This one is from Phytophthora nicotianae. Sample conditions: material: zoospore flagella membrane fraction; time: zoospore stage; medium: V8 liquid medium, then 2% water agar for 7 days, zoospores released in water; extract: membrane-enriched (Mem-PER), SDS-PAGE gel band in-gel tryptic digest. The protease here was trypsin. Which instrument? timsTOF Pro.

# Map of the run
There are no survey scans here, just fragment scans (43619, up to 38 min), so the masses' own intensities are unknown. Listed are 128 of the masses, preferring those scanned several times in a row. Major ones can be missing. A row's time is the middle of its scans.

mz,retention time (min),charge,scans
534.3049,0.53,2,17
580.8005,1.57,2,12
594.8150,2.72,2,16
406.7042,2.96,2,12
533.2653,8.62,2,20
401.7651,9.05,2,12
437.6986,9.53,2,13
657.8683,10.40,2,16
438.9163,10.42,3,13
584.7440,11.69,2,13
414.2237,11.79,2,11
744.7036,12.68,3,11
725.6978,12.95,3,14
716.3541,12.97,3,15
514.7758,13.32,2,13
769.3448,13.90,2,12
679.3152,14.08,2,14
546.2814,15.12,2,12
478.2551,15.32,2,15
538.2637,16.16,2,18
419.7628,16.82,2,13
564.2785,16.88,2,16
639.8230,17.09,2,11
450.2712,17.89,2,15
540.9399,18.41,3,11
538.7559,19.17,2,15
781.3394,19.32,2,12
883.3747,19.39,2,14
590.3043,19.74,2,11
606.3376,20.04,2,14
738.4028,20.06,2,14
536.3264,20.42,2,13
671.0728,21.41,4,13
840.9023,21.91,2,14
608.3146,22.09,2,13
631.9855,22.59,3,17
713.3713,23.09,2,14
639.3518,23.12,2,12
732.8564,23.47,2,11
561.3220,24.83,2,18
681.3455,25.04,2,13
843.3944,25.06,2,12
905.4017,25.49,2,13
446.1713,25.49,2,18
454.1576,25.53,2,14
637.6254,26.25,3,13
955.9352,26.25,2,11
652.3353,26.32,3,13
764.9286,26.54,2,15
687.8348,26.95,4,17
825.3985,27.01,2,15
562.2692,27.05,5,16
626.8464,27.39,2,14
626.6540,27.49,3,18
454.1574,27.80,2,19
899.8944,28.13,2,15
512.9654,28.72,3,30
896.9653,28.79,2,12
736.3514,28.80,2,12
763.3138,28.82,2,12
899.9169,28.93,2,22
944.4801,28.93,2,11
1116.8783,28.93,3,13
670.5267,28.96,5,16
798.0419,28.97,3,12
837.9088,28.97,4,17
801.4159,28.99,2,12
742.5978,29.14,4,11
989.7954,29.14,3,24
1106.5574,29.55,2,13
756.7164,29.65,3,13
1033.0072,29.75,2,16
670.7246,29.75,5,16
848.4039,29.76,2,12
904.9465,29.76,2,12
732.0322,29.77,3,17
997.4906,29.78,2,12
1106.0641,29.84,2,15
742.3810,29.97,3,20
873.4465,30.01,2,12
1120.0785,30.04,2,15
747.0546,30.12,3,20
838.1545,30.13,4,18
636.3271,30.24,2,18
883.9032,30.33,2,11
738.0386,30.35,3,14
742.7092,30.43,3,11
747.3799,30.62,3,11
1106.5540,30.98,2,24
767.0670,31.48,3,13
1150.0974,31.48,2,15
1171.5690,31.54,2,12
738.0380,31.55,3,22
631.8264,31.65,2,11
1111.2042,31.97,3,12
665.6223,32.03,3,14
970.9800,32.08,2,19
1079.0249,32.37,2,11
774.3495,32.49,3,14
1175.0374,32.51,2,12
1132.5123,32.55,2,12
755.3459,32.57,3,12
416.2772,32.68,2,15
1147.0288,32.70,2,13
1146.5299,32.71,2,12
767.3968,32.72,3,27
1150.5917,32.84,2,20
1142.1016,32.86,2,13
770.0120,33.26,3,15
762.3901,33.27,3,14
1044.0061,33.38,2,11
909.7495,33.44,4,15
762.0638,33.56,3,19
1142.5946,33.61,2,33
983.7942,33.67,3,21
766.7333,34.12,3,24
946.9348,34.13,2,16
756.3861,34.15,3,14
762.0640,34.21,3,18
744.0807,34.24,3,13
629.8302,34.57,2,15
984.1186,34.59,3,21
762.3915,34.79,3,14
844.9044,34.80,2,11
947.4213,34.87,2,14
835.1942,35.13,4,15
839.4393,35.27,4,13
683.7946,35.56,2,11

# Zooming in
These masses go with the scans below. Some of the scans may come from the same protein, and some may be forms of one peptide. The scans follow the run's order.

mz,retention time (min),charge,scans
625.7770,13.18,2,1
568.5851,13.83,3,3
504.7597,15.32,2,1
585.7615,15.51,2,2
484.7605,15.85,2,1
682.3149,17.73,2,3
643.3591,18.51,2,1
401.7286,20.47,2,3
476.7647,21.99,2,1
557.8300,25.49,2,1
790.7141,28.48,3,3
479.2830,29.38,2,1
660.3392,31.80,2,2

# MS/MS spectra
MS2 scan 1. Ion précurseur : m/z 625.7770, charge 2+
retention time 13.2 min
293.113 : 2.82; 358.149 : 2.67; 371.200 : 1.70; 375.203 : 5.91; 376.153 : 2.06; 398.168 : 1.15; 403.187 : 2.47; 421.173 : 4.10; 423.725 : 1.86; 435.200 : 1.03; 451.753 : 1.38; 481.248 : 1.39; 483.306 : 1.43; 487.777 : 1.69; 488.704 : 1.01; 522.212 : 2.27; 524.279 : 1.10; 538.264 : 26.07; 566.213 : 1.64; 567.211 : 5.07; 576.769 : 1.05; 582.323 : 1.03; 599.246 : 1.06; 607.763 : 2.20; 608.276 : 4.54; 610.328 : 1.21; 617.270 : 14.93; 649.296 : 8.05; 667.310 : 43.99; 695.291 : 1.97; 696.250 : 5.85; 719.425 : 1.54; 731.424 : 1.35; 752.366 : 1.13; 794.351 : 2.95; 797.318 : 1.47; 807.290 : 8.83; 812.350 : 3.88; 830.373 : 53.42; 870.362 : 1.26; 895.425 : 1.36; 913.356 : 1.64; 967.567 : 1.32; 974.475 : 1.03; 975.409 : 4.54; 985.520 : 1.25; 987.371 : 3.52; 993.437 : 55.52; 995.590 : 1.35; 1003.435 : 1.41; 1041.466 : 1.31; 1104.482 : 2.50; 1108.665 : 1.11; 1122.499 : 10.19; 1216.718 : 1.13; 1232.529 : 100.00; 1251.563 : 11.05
Assigned peaks: 375.20 [y3 +EAR], 538.26 [y4 +Y], 667.31 [y5 +E], 830.37 [y6 +Y], 993.44 [y7 +Y], 421.17 [b3 +QEY], 649.30 [y5-H2O], 812.35 [y6-H2O], 488.70 [y7-NH3++], 1104.48 [y8-H2O], 567.21 [b4-NH3], 696.25 [b5-NH3], 987.37 [b7-H2O], 293.11 [internal EY]
Call: QEYYEYEAR
Posterior probability: 99%
Could also be: -

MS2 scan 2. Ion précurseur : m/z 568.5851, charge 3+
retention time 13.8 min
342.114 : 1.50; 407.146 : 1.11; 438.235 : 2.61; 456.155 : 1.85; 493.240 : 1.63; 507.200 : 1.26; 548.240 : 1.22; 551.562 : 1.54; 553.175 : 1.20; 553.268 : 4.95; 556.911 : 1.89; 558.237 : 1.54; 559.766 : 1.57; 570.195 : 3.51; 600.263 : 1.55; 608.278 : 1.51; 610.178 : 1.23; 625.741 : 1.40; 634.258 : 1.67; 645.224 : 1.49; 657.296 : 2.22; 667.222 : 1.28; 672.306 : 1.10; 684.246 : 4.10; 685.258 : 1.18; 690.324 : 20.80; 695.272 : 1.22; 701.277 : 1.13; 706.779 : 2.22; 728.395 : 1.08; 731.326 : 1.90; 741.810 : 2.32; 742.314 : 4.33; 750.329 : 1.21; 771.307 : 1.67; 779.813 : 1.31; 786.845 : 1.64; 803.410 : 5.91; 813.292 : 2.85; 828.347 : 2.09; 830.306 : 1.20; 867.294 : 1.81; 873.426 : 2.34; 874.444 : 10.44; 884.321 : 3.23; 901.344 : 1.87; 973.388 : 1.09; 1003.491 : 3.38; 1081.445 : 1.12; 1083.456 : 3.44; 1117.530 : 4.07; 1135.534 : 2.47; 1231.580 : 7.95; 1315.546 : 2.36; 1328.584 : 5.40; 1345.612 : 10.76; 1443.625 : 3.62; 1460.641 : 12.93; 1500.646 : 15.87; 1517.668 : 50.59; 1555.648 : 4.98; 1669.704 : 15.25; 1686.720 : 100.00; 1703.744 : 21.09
Assigned peaks: 438.24 [y4], 553.27 [y5 +D], 690.32 [y6 +H], 803.41 [y7 +I], 874.44 [y8 +A], 1003.49 [y9 +E], 1117.53 [y10 +N], 1231.58 [y11 +N], 1345.61 [y12 +N], 1460.64 [y13 +D], 1517.67 [y14 +G], 701.28 [b6], 830.31 [b7 +E], 901.34 [b8 +A], 672.31 [y6-H2O], 493.24 [y9-H2O++], 1328.58 [y12-NH3], 1443.63 [y13-NH3], 1500.65 [y14-NH3], 750.33 [y14-H2O++], 456.16 [b4-NH3], 570.20 [b5-NH3], 684.25 [b6-NH3], 813.29 [b7-NH3], 884.32 [b8-NH3], 706.78 [b12-NH3++], 741.81 [b13-H2O++], 1703.74 [precursor]
Call: WGDNNNEAIHDYAGK
Posterior probability: 99%
Could also be: -

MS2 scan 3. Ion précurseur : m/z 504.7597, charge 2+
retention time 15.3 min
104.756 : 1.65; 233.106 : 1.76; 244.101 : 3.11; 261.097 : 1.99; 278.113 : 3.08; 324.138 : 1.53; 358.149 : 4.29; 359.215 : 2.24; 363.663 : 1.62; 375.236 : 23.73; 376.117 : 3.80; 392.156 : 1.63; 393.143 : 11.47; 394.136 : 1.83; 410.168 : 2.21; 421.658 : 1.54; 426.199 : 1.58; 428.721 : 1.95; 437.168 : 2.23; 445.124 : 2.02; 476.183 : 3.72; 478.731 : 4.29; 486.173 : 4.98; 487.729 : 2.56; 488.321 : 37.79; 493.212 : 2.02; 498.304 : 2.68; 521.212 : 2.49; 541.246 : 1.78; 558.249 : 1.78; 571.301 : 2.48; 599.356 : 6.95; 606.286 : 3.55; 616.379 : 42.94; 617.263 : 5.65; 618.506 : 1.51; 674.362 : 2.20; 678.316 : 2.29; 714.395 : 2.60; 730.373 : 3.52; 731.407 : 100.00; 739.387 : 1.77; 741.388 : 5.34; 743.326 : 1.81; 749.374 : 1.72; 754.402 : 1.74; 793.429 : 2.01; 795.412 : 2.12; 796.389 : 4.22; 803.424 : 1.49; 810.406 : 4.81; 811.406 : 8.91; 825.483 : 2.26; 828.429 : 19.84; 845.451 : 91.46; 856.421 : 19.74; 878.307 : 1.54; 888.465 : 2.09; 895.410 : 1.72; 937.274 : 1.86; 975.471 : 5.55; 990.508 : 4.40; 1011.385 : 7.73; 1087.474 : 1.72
Assigned peaks: 375.24 [y3 +SLR], 488.32 [y4 +I], 616.38 [y5 +Q], 731.41 [y6 +D], 845.45 [y7 +N], 278.11 [b2 +YN], 393.14 [b3 +D], 599.36 [y5-NH3], 828.43 [y7-NH3], 376.12 [b3-NH3], 617.26 [b5-NH3]
Call: YNDQISLR
Posterior probability: 99%
Could also be: -

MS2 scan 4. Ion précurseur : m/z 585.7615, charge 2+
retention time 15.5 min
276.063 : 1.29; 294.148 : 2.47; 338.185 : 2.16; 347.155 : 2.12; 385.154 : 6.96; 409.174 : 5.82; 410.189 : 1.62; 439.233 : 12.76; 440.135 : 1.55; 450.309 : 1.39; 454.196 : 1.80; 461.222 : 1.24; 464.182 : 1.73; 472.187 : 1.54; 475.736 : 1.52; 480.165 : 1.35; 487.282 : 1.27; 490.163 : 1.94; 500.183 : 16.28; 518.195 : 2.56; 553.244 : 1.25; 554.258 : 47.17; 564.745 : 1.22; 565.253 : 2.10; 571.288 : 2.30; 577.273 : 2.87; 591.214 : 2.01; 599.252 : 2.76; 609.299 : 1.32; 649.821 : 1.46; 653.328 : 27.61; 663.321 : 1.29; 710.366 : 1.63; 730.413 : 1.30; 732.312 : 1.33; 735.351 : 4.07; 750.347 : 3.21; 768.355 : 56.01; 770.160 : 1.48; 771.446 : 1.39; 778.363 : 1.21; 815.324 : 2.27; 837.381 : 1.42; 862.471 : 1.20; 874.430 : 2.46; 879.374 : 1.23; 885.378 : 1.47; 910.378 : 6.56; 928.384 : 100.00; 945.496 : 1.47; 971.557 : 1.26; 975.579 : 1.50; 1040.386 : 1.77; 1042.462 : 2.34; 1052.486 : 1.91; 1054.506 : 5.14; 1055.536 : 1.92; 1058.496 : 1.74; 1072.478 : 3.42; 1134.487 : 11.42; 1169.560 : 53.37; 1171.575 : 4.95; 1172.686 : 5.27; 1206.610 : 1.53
Assigned peaks: 338.19 [y2 +YR], 439.23 [y3 +T], 554.26 [y4 +D], 653.33 [y5 +V], 768.36 [y6 +D], 928.38 [y7 +C(+57.02)], 518.20 [b4], 750.35 [y6-H2O], 910.38 [y7-H2O], 385.15 [b3-H2O], 500.18 [b4-H2O], 599.25 [b5-H2O], 815.32 [b7-H2O], 490.16 [internal C(+57.02)DVD]
Call: ELC(+57.02)DVDTYR
Posterior probability: 99%
Could also be: -

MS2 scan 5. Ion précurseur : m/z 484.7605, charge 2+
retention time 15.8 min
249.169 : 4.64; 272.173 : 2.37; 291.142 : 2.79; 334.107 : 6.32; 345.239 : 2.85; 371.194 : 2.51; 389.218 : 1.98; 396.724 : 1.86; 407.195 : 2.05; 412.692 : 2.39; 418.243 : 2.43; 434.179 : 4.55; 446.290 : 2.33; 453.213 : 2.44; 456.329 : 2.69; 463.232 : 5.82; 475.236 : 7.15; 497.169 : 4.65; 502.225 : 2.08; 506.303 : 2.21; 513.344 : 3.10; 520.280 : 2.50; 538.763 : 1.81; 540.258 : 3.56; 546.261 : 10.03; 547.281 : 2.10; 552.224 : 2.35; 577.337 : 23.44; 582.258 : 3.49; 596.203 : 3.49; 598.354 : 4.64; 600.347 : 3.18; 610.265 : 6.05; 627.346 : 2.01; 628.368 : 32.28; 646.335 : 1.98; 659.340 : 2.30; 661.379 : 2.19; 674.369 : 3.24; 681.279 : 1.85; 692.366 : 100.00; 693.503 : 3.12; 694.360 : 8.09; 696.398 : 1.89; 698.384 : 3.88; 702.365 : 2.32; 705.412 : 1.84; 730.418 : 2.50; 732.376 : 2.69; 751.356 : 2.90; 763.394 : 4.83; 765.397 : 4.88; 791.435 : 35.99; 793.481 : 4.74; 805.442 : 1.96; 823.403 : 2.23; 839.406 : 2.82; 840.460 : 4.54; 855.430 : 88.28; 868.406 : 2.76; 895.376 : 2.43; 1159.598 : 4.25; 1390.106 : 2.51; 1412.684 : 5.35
Assigned peaks: 506.30 [y4], 577.34 [y5 +A], 692.37 [y6 +D], 855.43 [y7 +Y], 610.27 [b5], 513.34 [y5-CH4SO], 628.37 [y6-CH4SO], 791.44 [y7-CH4SO], 546.26 [b5-CH4SO], 659.34 [b6-CH4SO], 582.26 [a5], 334.11 [internal DAM(+15.99)], 497.17 [internal YDAM(+15.99)]
Call: IYDAM(+15.99)IVK
Posterior probability: 99%
Could also be: -

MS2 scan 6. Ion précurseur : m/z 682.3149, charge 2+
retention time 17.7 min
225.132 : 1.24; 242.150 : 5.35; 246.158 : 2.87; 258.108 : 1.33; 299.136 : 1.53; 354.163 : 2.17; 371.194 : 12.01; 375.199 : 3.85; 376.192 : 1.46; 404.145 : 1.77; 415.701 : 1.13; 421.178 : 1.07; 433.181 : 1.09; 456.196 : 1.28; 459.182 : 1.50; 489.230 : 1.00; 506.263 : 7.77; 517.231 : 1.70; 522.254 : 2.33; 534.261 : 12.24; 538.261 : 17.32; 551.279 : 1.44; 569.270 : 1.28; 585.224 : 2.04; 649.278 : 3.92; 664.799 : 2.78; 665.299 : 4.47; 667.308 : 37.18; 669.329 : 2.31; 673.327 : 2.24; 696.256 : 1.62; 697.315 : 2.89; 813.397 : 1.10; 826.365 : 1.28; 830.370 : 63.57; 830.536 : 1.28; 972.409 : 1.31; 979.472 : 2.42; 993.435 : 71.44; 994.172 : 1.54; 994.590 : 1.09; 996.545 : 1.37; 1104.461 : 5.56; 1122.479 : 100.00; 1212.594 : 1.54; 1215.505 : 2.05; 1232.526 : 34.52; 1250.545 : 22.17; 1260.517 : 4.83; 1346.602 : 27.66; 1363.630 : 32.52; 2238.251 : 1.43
Relative to scan 1, the neutral mass is about 113.08 Da heavier. Recurring here: that scan's y3, y4, y5, y6 and y7. Shifted by that mass: that scan's b3 to 534.26 (b4 here).
Assigned peaks: 246.16 [y2 +AR], 375.20 [y3 +E], 538.26 [y4 +Y], 667.31 [y5 +E], 830.37 [y6 +Y], 993.44 [y7 +Y], 1122.48 [y8 +E], 1250.55 [y9 +Q], 242.15 [b2 +LQ], 371.19 [b3 +E], 534.26 [b4 +Y], 697.32 [b5 +Y], 826.37 [b6 +E], 1104.46 [y8-H2O], 1232.53 [y9-H2O], 354.16 [b3-NH3], 517.23 [b4-NH3], 972.41 [b7-NH3], 506.26 [a4], 669.33 [a5], 1363.63 [precursor], 258.11 [internal QE], 585.22 [internal EYYE]
Call: LQEYYEYEAR
Posterior probability: 99%
Could also be: -

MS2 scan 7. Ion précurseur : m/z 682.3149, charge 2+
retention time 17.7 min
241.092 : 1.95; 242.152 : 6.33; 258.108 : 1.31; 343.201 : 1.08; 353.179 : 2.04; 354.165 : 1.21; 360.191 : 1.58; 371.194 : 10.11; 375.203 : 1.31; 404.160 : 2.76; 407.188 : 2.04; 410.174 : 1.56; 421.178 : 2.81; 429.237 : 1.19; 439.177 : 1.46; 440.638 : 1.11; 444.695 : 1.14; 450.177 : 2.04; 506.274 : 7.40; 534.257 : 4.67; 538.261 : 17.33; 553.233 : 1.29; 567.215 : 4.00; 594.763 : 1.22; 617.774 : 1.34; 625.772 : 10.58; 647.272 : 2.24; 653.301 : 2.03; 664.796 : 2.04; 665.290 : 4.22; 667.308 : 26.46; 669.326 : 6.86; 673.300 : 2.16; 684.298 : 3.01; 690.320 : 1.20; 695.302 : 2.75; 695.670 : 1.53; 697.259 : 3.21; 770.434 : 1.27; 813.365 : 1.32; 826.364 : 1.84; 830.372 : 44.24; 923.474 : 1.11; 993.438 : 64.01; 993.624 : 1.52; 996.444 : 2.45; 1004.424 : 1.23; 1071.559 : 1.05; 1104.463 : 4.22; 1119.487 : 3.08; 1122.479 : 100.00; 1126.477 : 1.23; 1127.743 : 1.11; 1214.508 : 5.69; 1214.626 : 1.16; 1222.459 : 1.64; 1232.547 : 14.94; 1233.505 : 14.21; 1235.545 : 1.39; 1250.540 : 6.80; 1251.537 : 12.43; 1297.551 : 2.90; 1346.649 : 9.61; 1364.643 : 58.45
The same precursor as scan 6 and at about the same time. Shared peaks include scan 6's b6, y3, y4, y5, y6, y7, y8 and y9.
Assigned peaks: 375.20 [y3 +EAR], 538.26 [y4 +Y], 667.31 [y5 +E], 830.37 [y6 +Y], 993.44 [y7 +Y], 1122.48 [y8 +E], 1250.54 [y9 +Q], 625.77 [y9++], 242.15 [b2 +LQ], 371.19 [b3 +E], 534.26 [b4 +Y], 826.36 [b6 +YE], 1104.46 [y8-H2O], 553.23 [y8-NH3++], 1233.51 [y9-NH3], 353.18 [b3-H2O], 354.17 [b3-NH3], 343.20 [a3], 258.11 [internal QE]
Call: LQEYYEYEAR
Posterior probability: 99%
Could also be: -

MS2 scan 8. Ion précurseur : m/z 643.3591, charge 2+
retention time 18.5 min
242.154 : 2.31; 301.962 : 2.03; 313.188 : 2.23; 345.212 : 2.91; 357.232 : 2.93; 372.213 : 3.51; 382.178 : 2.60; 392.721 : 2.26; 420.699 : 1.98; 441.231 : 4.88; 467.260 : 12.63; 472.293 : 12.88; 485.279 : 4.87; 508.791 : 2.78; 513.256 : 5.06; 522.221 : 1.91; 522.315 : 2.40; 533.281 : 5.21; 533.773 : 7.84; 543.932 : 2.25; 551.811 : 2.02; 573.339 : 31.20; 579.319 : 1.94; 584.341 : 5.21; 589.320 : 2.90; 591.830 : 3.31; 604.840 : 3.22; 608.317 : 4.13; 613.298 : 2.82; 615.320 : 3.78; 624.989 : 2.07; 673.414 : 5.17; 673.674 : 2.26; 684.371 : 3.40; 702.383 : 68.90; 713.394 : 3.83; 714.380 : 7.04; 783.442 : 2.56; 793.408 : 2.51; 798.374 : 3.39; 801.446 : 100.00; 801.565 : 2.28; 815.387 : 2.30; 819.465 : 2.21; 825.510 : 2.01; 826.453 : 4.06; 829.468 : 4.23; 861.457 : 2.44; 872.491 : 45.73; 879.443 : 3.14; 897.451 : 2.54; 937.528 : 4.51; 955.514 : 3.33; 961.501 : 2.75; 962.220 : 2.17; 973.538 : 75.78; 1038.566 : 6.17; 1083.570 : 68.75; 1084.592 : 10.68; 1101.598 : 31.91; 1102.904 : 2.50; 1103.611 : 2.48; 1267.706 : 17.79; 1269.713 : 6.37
Assigned peaks: 472.29 [y4], 573.34 [y5 +T], 702.38 [y6 +E], 801.45 [y7 +V], 872.49 [y8 +A], 973.54 [y9 +T], 1101.60 [y10 +Q], 313.19 [b3 +AIQ], 485.28 [b5 +TA], 584.34 [b6 +V], 713.39 [b7 +E], 684.37 [y6-H2O], 783.44 [y7-H2O], 392.72 [y7-NH3++], 955.51 [y9-H2O], 1083.57 [y10-H2O], 1084.59 [y10-NH3], 467.26 [b5-H2O], 242.15 [internal IQ]
Call: AIQTAVETTVPR
Posterior probability: 99%
Could also be: -

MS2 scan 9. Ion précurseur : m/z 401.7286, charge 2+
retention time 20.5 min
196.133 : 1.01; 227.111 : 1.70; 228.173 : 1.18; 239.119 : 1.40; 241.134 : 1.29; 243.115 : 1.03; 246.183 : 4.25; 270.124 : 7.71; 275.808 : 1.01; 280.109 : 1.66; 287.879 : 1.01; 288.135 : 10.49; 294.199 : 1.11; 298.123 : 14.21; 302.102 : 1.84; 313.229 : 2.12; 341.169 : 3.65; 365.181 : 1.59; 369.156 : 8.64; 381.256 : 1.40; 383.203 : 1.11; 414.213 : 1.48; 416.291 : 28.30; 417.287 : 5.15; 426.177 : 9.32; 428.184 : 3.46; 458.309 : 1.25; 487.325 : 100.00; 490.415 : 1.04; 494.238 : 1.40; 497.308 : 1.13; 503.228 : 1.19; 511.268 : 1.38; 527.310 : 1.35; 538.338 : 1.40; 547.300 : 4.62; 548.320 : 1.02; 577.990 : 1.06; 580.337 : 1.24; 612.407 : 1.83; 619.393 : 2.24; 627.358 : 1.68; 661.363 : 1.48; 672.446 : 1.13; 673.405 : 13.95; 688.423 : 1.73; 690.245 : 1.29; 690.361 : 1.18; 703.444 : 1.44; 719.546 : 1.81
Assigned peaks: 246.18 [y2 +VK], 416.29 [y4 +GL], 487.33 [y5 +A], 673.41 [y6 +W], 228.17 [y2-H2O], 298.12 [b2-H2O], 369.16 [b3-H2O], 426.18 [b4-H2O], 288.14 [a2]
Call: EWAGLVK
Posterior probability: 99%
Could also be: -

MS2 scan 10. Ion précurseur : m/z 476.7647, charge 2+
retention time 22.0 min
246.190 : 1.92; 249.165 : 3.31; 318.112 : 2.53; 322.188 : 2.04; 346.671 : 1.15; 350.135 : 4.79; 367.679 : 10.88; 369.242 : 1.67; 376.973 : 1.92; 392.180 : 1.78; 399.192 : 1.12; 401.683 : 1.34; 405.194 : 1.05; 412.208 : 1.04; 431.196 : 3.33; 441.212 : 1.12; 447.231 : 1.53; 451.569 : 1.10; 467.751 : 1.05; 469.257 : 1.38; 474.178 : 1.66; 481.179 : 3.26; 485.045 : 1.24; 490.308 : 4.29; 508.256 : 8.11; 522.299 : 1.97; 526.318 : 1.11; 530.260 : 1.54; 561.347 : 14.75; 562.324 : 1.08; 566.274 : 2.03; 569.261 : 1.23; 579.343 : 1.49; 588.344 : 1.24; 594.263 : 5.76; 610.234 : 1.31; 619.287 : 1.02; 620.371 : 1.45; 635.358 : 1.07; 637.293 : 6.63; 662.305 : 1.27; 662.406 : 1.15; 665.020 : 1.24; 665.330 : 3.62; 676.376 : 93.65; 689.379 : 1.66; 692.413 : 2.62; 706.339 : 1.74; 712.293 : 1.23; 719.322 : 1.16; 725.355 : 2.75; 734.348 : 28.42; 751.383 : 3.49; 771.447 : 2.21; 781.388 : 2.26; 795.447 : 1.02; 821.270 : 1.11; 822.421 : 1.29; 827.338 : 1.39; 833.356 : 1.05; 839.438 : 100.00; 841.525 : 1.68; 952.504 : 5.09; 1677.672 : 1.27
Against scan 5, the neutral mass is about 15.99 Da lighter. Shifted by that mass: that scan's b5 to 594.26, y4 to 490.31, y5 to 561.35, y6 to 676.38, y7 to 839.44.
Assigned peaks: 490.31 [y4], 561.35 [y5 +A], 676.38 [y6 +D], 839.44 [y7 +Y], 392.18 [b3 +IYD], 594.26 [b5 +AM], 318.11 [internal DAM], 350.14 [internal YDA], 431.20 [internal DAMI], 481.18 [internal YDAM]
Call: IYDAMIVK
Posterior probability: 99%
Could also be: -

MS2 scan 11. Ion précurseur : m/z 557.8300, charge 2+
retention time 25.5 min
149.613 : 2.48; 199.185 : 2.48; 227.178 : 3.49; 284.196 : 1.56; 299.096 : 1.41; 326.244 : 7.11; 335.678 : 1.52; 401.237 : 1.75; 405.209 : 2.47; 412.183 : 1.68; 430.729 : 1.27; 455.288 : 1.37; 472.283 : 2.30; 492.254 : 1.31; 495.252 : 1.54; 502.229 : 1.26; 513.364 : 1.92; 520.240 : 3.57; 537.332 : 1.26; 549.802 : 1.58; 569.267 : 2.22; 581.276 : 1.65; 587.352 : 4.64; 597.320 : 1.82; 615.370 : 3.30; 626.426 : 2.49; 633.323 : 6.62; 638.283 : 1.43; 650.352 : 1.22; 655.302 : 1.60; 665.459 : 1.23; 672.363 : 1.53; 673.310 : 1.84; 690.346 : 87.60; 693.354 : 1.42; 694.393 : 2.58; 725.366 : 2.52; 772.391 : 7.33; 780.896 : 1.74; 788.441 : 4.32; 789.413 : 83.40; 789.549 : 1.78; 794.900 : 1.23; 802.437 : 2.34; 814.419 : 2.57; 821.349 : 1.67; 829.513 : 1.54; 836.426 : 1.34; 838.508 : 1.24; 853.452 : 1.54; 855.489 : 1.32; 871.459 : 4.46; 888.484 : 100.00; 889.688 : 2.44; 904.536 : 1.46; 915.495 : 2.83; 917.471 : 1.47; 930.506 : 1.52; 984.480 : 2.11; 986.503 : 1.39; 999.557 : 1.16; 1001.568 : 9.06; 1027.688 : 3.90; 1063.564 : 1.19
Assigned peaks: 405.21 [y4], 520.24 [y5 +D], 633.32 [y6 +L], 690.35 [y7 +G], 789.41 [y8 +V], 888.48 [y9 +V], 1001.57 [y10 +L], 227.18 [b2 +IL], 326.24 [b3 +V], 502.23 [y5-H2O], 772.39 [y8-NH3], 871.46 [y9-NH3], 199.19 [a2]
Call: ILVVGLDNSGK
Posterior probability: 99%
Could also be: -

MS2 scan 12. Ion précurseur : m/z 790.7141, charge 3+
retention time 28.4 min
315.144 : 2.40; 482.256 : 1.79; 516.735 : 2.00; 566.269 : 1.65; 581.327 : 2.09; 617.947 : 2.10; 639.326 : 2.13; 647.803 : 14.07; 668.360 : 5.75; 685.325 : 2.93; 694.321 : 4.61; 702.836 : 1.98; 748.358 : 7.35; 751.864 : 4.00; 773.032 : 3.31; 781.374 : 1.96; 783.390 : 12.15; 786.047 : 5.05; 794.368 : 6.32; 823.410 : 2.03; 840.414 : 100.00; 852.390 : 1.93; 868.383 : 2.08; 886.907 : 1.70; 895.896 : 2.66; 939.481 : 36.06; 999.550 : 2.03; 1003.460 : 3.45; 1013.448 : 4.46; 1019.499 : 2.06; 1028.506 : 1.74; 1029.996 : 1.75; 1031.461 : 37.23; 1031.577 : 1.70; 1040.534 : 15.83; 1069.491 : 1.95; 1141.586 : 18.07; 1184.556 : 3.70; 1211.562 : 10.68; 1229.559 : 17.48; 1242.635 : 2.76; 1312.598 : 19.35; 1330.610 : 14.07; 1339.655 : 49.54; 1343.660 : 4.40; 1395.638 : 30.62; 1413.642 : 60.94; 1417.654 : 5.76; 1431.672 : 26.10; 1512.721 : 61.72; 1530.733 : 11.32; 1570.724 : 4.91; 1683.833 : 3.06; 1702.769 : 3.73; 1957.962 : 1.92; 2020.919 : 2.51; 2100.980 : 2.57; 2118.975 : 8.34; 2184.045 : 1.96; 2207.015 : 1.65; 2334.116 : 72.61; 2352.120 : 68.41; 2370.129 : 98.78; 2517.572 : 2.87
Assigned peaks: 581.33 [y5], 668.36 [y6 +S], 783.39 [y7 +D], 840.41 [y8 +G], 939.48 [y9 +V], 1040.53 [y10 +T], 1141.59 [y11 +T], 1242.64 [y12 +T], 1339.66 [y13 +P], 751.86 [y14++ +Y], 1028.51 [y19++], 2184.05 [y20 +Q], 315.14 [b2 +WQ], 781.37 [b6], 868.38 [b7 +S], 1031.46 [b8 +Y], 1229.56 [b10 +PT], 1330.61 [b11 +T], 1431.67 [b12 +T], 1530.73 [b13 +V], 794.37 [b14++ +G], 1702.77 [b15 +D], 1019.50 [y19-H2O++], 1013.45 [b8-H2O], 1211.56 [b10-H2O], 1312.60 [b11-H2O], 1413.64 [b12-H2O], 1512.72 [b13-H2O], 1570.72 [b14-NH3], 886.91 [b16-NH3++], 2020.92 [b18-NH3], 2118.98 [b19-H2O], 2207.02 [b20-NH3], 1003.46 [a8], 2370.13 [precursor]
Call: WQLSHESYPTTTVGDSFTVSK
Posterior probability: 99%
Could also be: -

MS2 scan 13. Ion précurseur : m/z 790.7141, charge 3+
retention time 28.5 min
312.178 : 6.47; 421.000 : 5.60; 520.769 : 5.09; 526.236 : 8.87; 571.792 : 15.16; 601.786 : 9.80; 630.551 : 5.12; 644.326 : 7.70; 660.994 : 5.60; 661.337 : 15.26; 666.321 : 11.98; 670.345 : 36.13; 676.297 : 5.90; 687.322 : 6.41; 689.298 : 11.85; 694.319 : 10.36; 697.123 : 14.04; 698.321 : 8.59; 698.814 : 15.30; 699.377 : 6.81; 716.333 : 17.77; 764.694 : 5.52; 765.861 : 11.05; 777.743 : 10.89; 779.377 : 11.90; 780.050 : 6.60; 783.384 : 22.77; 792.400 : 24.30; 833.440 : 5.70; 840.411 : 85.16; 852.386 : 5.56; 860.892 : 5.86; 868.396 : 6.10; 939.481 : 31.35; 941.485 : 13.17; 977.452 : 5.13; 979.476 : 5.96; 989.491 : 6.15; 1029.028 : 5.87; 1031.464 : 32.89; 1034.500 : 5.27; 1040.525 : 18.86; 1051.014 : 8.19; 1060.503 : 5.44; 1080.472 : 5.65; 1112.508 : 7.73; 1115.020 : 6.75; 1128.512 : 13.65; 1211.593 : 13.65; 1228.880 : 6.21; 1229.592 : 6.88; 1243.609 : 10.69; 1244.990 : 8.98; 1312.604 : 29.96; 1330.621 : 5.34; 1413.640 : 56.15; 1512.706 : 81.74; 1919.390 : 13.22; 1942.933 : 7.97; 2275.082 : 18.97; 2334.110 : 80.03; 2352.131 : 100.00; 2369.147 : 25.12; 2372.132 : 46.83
Same precursor as scan 12 and at about the same time. Shared peaks include that scan's b7, b8, b11, y7, y8, y9 and y10.
Assigned peaks: 783.38 [y7], 840.41 [y8 +G], 939.48 [y9 +V], 1040.53 [y10 +T], 520.77 [y10++], 670.35 [y13++ +PTT], 1942.93 [y18], 868.40 [b7], 1031.46 [b8 +Y], 1128.51 [b9 +P], 1330.62 [b11 +TT], 716.33 [b12++ +T], 765.86 [b13++ +V], 1112.51 [b20++], 661.34 [y13-H2O++], 1312.60 [b11-H2O], 1413.64 [b12-H2O], 1512.71 [b13-H2O], 1060.50 [b19-NH3++]
Call: WQLSHESYPTTTVGDSFTVSK
Posterior probability: 90%
Could also be: -

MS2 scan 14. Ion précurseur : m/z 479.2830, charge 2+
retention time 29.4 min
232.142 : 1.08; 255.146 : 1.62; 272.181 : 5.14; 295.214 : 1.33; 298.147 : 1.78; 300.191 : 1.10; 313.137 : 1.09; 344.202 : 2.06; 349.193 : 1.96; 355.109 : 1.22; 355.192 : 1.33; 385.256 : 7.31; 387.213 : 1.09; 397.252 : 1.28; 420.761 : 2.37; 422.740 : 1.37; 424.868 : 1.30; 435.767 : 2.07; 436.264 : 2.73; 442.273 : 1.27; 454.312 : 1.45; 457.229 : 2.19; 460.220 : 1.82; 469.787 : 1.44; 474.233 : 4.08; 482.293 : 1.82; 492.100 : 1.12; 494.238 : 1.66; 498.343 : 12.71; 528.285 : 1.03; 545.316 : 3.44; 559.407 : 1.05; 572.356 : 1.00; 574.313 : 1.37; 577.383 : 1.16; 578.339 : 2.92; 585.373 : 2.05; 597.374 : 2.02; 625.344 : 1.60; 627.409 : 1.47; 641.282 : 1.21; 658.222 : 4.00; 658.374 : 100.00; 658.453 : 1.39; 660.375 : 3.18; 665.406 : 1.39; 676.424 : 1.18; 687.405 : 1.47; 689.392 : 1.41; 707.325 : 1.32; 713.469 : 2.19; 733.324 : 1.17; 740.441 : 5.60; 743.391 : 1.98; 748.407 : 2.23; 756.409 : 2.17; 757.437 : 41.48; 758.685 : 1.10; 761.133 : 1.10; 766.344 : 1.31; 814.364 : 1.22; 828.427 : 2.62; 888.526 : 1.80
Assigned peaks: 385.26 [y3 +IPR], 498.34 [y4 +L], 658.37 [y5 +C(+57.02)], 757.44 [y6 +V], 435.77 [y7++ +L], 300.19 [b3 +SLV], 460.22 [b4 +C(+57.02)], 255.15 [y2-NH3]
Call: SLVC(+57.02)LIPR
Posterior probability: 99%
Could also be: -

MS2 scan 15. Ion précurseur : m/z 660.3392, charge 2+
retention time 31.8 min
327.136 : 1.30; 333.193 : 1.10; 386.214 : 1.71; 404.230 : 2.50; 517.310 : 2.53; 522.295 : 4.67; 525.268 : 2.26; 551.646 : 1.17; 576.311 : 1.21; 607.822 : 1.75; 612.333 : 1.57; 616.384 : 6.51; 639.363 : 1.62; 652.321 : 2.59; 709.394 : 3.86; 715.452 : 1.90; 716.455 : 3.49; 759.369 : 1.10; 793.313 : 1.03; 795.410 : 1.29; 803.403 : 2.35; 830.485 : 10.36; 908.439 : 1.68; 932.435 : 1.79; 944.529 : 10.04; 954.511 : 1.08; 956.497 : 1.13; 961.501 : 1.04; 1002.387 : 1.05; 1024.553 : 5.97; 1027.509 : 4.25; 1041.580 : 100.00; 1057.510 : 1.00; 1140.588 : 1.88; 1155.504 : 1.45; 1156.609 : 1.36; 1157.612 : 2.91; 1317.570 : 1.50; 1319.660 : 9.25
Assigned peaks: 333.19 [y2 +WK], 404.23 [y3 +A], 517.31 [y4 +L], 616.38 [y5 +V], 715.45 [y6 +V], 830.49 [y7 +D], 944.53 [y8 +N], 1041.58 [y9 +P], 1156.61 [y10 +D], 1024.55 [y9-NH3], 1319.66 [precursor], 525.27 [internal PNDVV]
Call: YDPNDVVLAWK
Posterior probability: 99%
Could also be: -

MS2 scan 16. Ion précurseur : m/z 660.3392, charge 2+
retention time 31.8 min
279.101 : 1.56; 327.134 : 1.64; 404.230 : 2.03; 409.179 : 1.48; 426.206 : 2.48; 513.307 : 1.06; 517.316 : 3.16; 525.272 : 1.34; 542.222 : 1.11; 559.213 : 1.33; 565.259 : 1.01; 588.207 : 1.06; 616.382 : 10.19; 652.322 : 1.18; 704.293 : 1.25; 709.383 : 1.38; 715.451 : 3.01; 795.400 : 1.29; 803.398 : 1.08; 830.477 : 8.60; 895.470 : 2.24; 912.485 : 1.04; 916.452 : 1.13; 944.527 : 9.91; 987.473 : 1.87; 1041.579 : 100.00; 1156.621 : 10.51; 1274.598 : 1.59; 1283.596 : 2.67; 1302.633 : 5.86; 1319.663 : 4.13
The same precursor as scan 15 and at about the same time. The peaks in common include that scan's y3, y4, y5, y6, y7, y8, y9 and y10.
Assigned peaks: 404.23 [y3 +AWK], 517.32 [y4 +L], 616.38 [y5 +V], 715.45 [y6 +V], 830.48 [y7 +D], 944.53 [y8 +N], 1041.58 [y9 +P], 1156.62 [y10 +D], 279.10 [b2 +YD], 704.29 [b6], 916.45 [b8 +VL], 987.47 [b9 +A], 588.21 [b5-NH3], 1319.66 [precursor], 327.13 [internal DPN], 525.27 [internal PNDVV]
Call: YDPNDVVLAWK
Posterior probability: 99%
Could also be: -

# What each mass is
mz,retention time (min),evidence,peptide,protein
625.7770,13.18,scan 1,QEYYEYEAR,Alpha-N-acetylglucosaminidase (A0A0W8DC69)
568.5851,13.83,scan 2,WGDNNNEAIHDYAGK,Alpha-N-acetylglucosaminidase (A0A0W8DC69)
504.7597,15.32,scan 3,YNDQISLR,Alpha-N-acetylglucosaminidase (A0A0W8DC69)
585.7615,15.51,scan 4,ELC(+57.02)DVDTYR,a variant or close relative of Alpha-N-acetylglucosaminidase (A0A0W8DC69)
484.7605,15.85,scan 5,IYDAM(+15.99)IVK,Alpha-N-acetylglucosaminidase (A0A0W8DC69)
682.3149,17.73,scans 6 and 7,LQEYYEYEAR,Alpha-N-acetylglucosaminidase (A0A0W8DC69)
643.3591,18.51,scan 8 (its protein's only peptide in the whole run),AIQTAVETTVPR,1-phosphatidylinositol 4-kinase (W2KQ81) (rests on one peptide)
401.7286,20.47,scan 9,EWAGLVK,Alpha-N-acetylglucosaminidase (A0A0W8DC69)
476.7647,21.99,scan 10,IYDAMIVK,Alpha-N-acetylglucosaminidase (A0A0W8DC69)
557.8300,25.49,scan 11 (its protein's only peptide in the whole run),ILVVGLDNSGK,ADP-ribosylation factor-like protein 6 (W2NAC4) (rests on one peptide)
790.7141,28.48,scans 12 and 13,WQLSHESYPTTTVGDSFTVSK,Alpha-N-acetylglucosaminidase (A0A0W8DC69)
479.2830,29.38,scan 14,SLVC(+57.02)LIPR,Alpha-N-acetylglucosaminidase (A0A0W8DC69)
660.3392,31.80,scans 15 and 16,YDPNDVVLAWK,Alpha-N-acetylglucosaminidase (A0A0W8DC69)

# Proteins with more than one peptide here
- Scans 1, 2, 3, 4, 5, 6, 7, 9, 10, 12, 13, 14, 15 and 16: 10 peptides of Alpha-N-acetylglucosaminidase (AM587_10013966, A0A0W8DC69) or of its close relatives.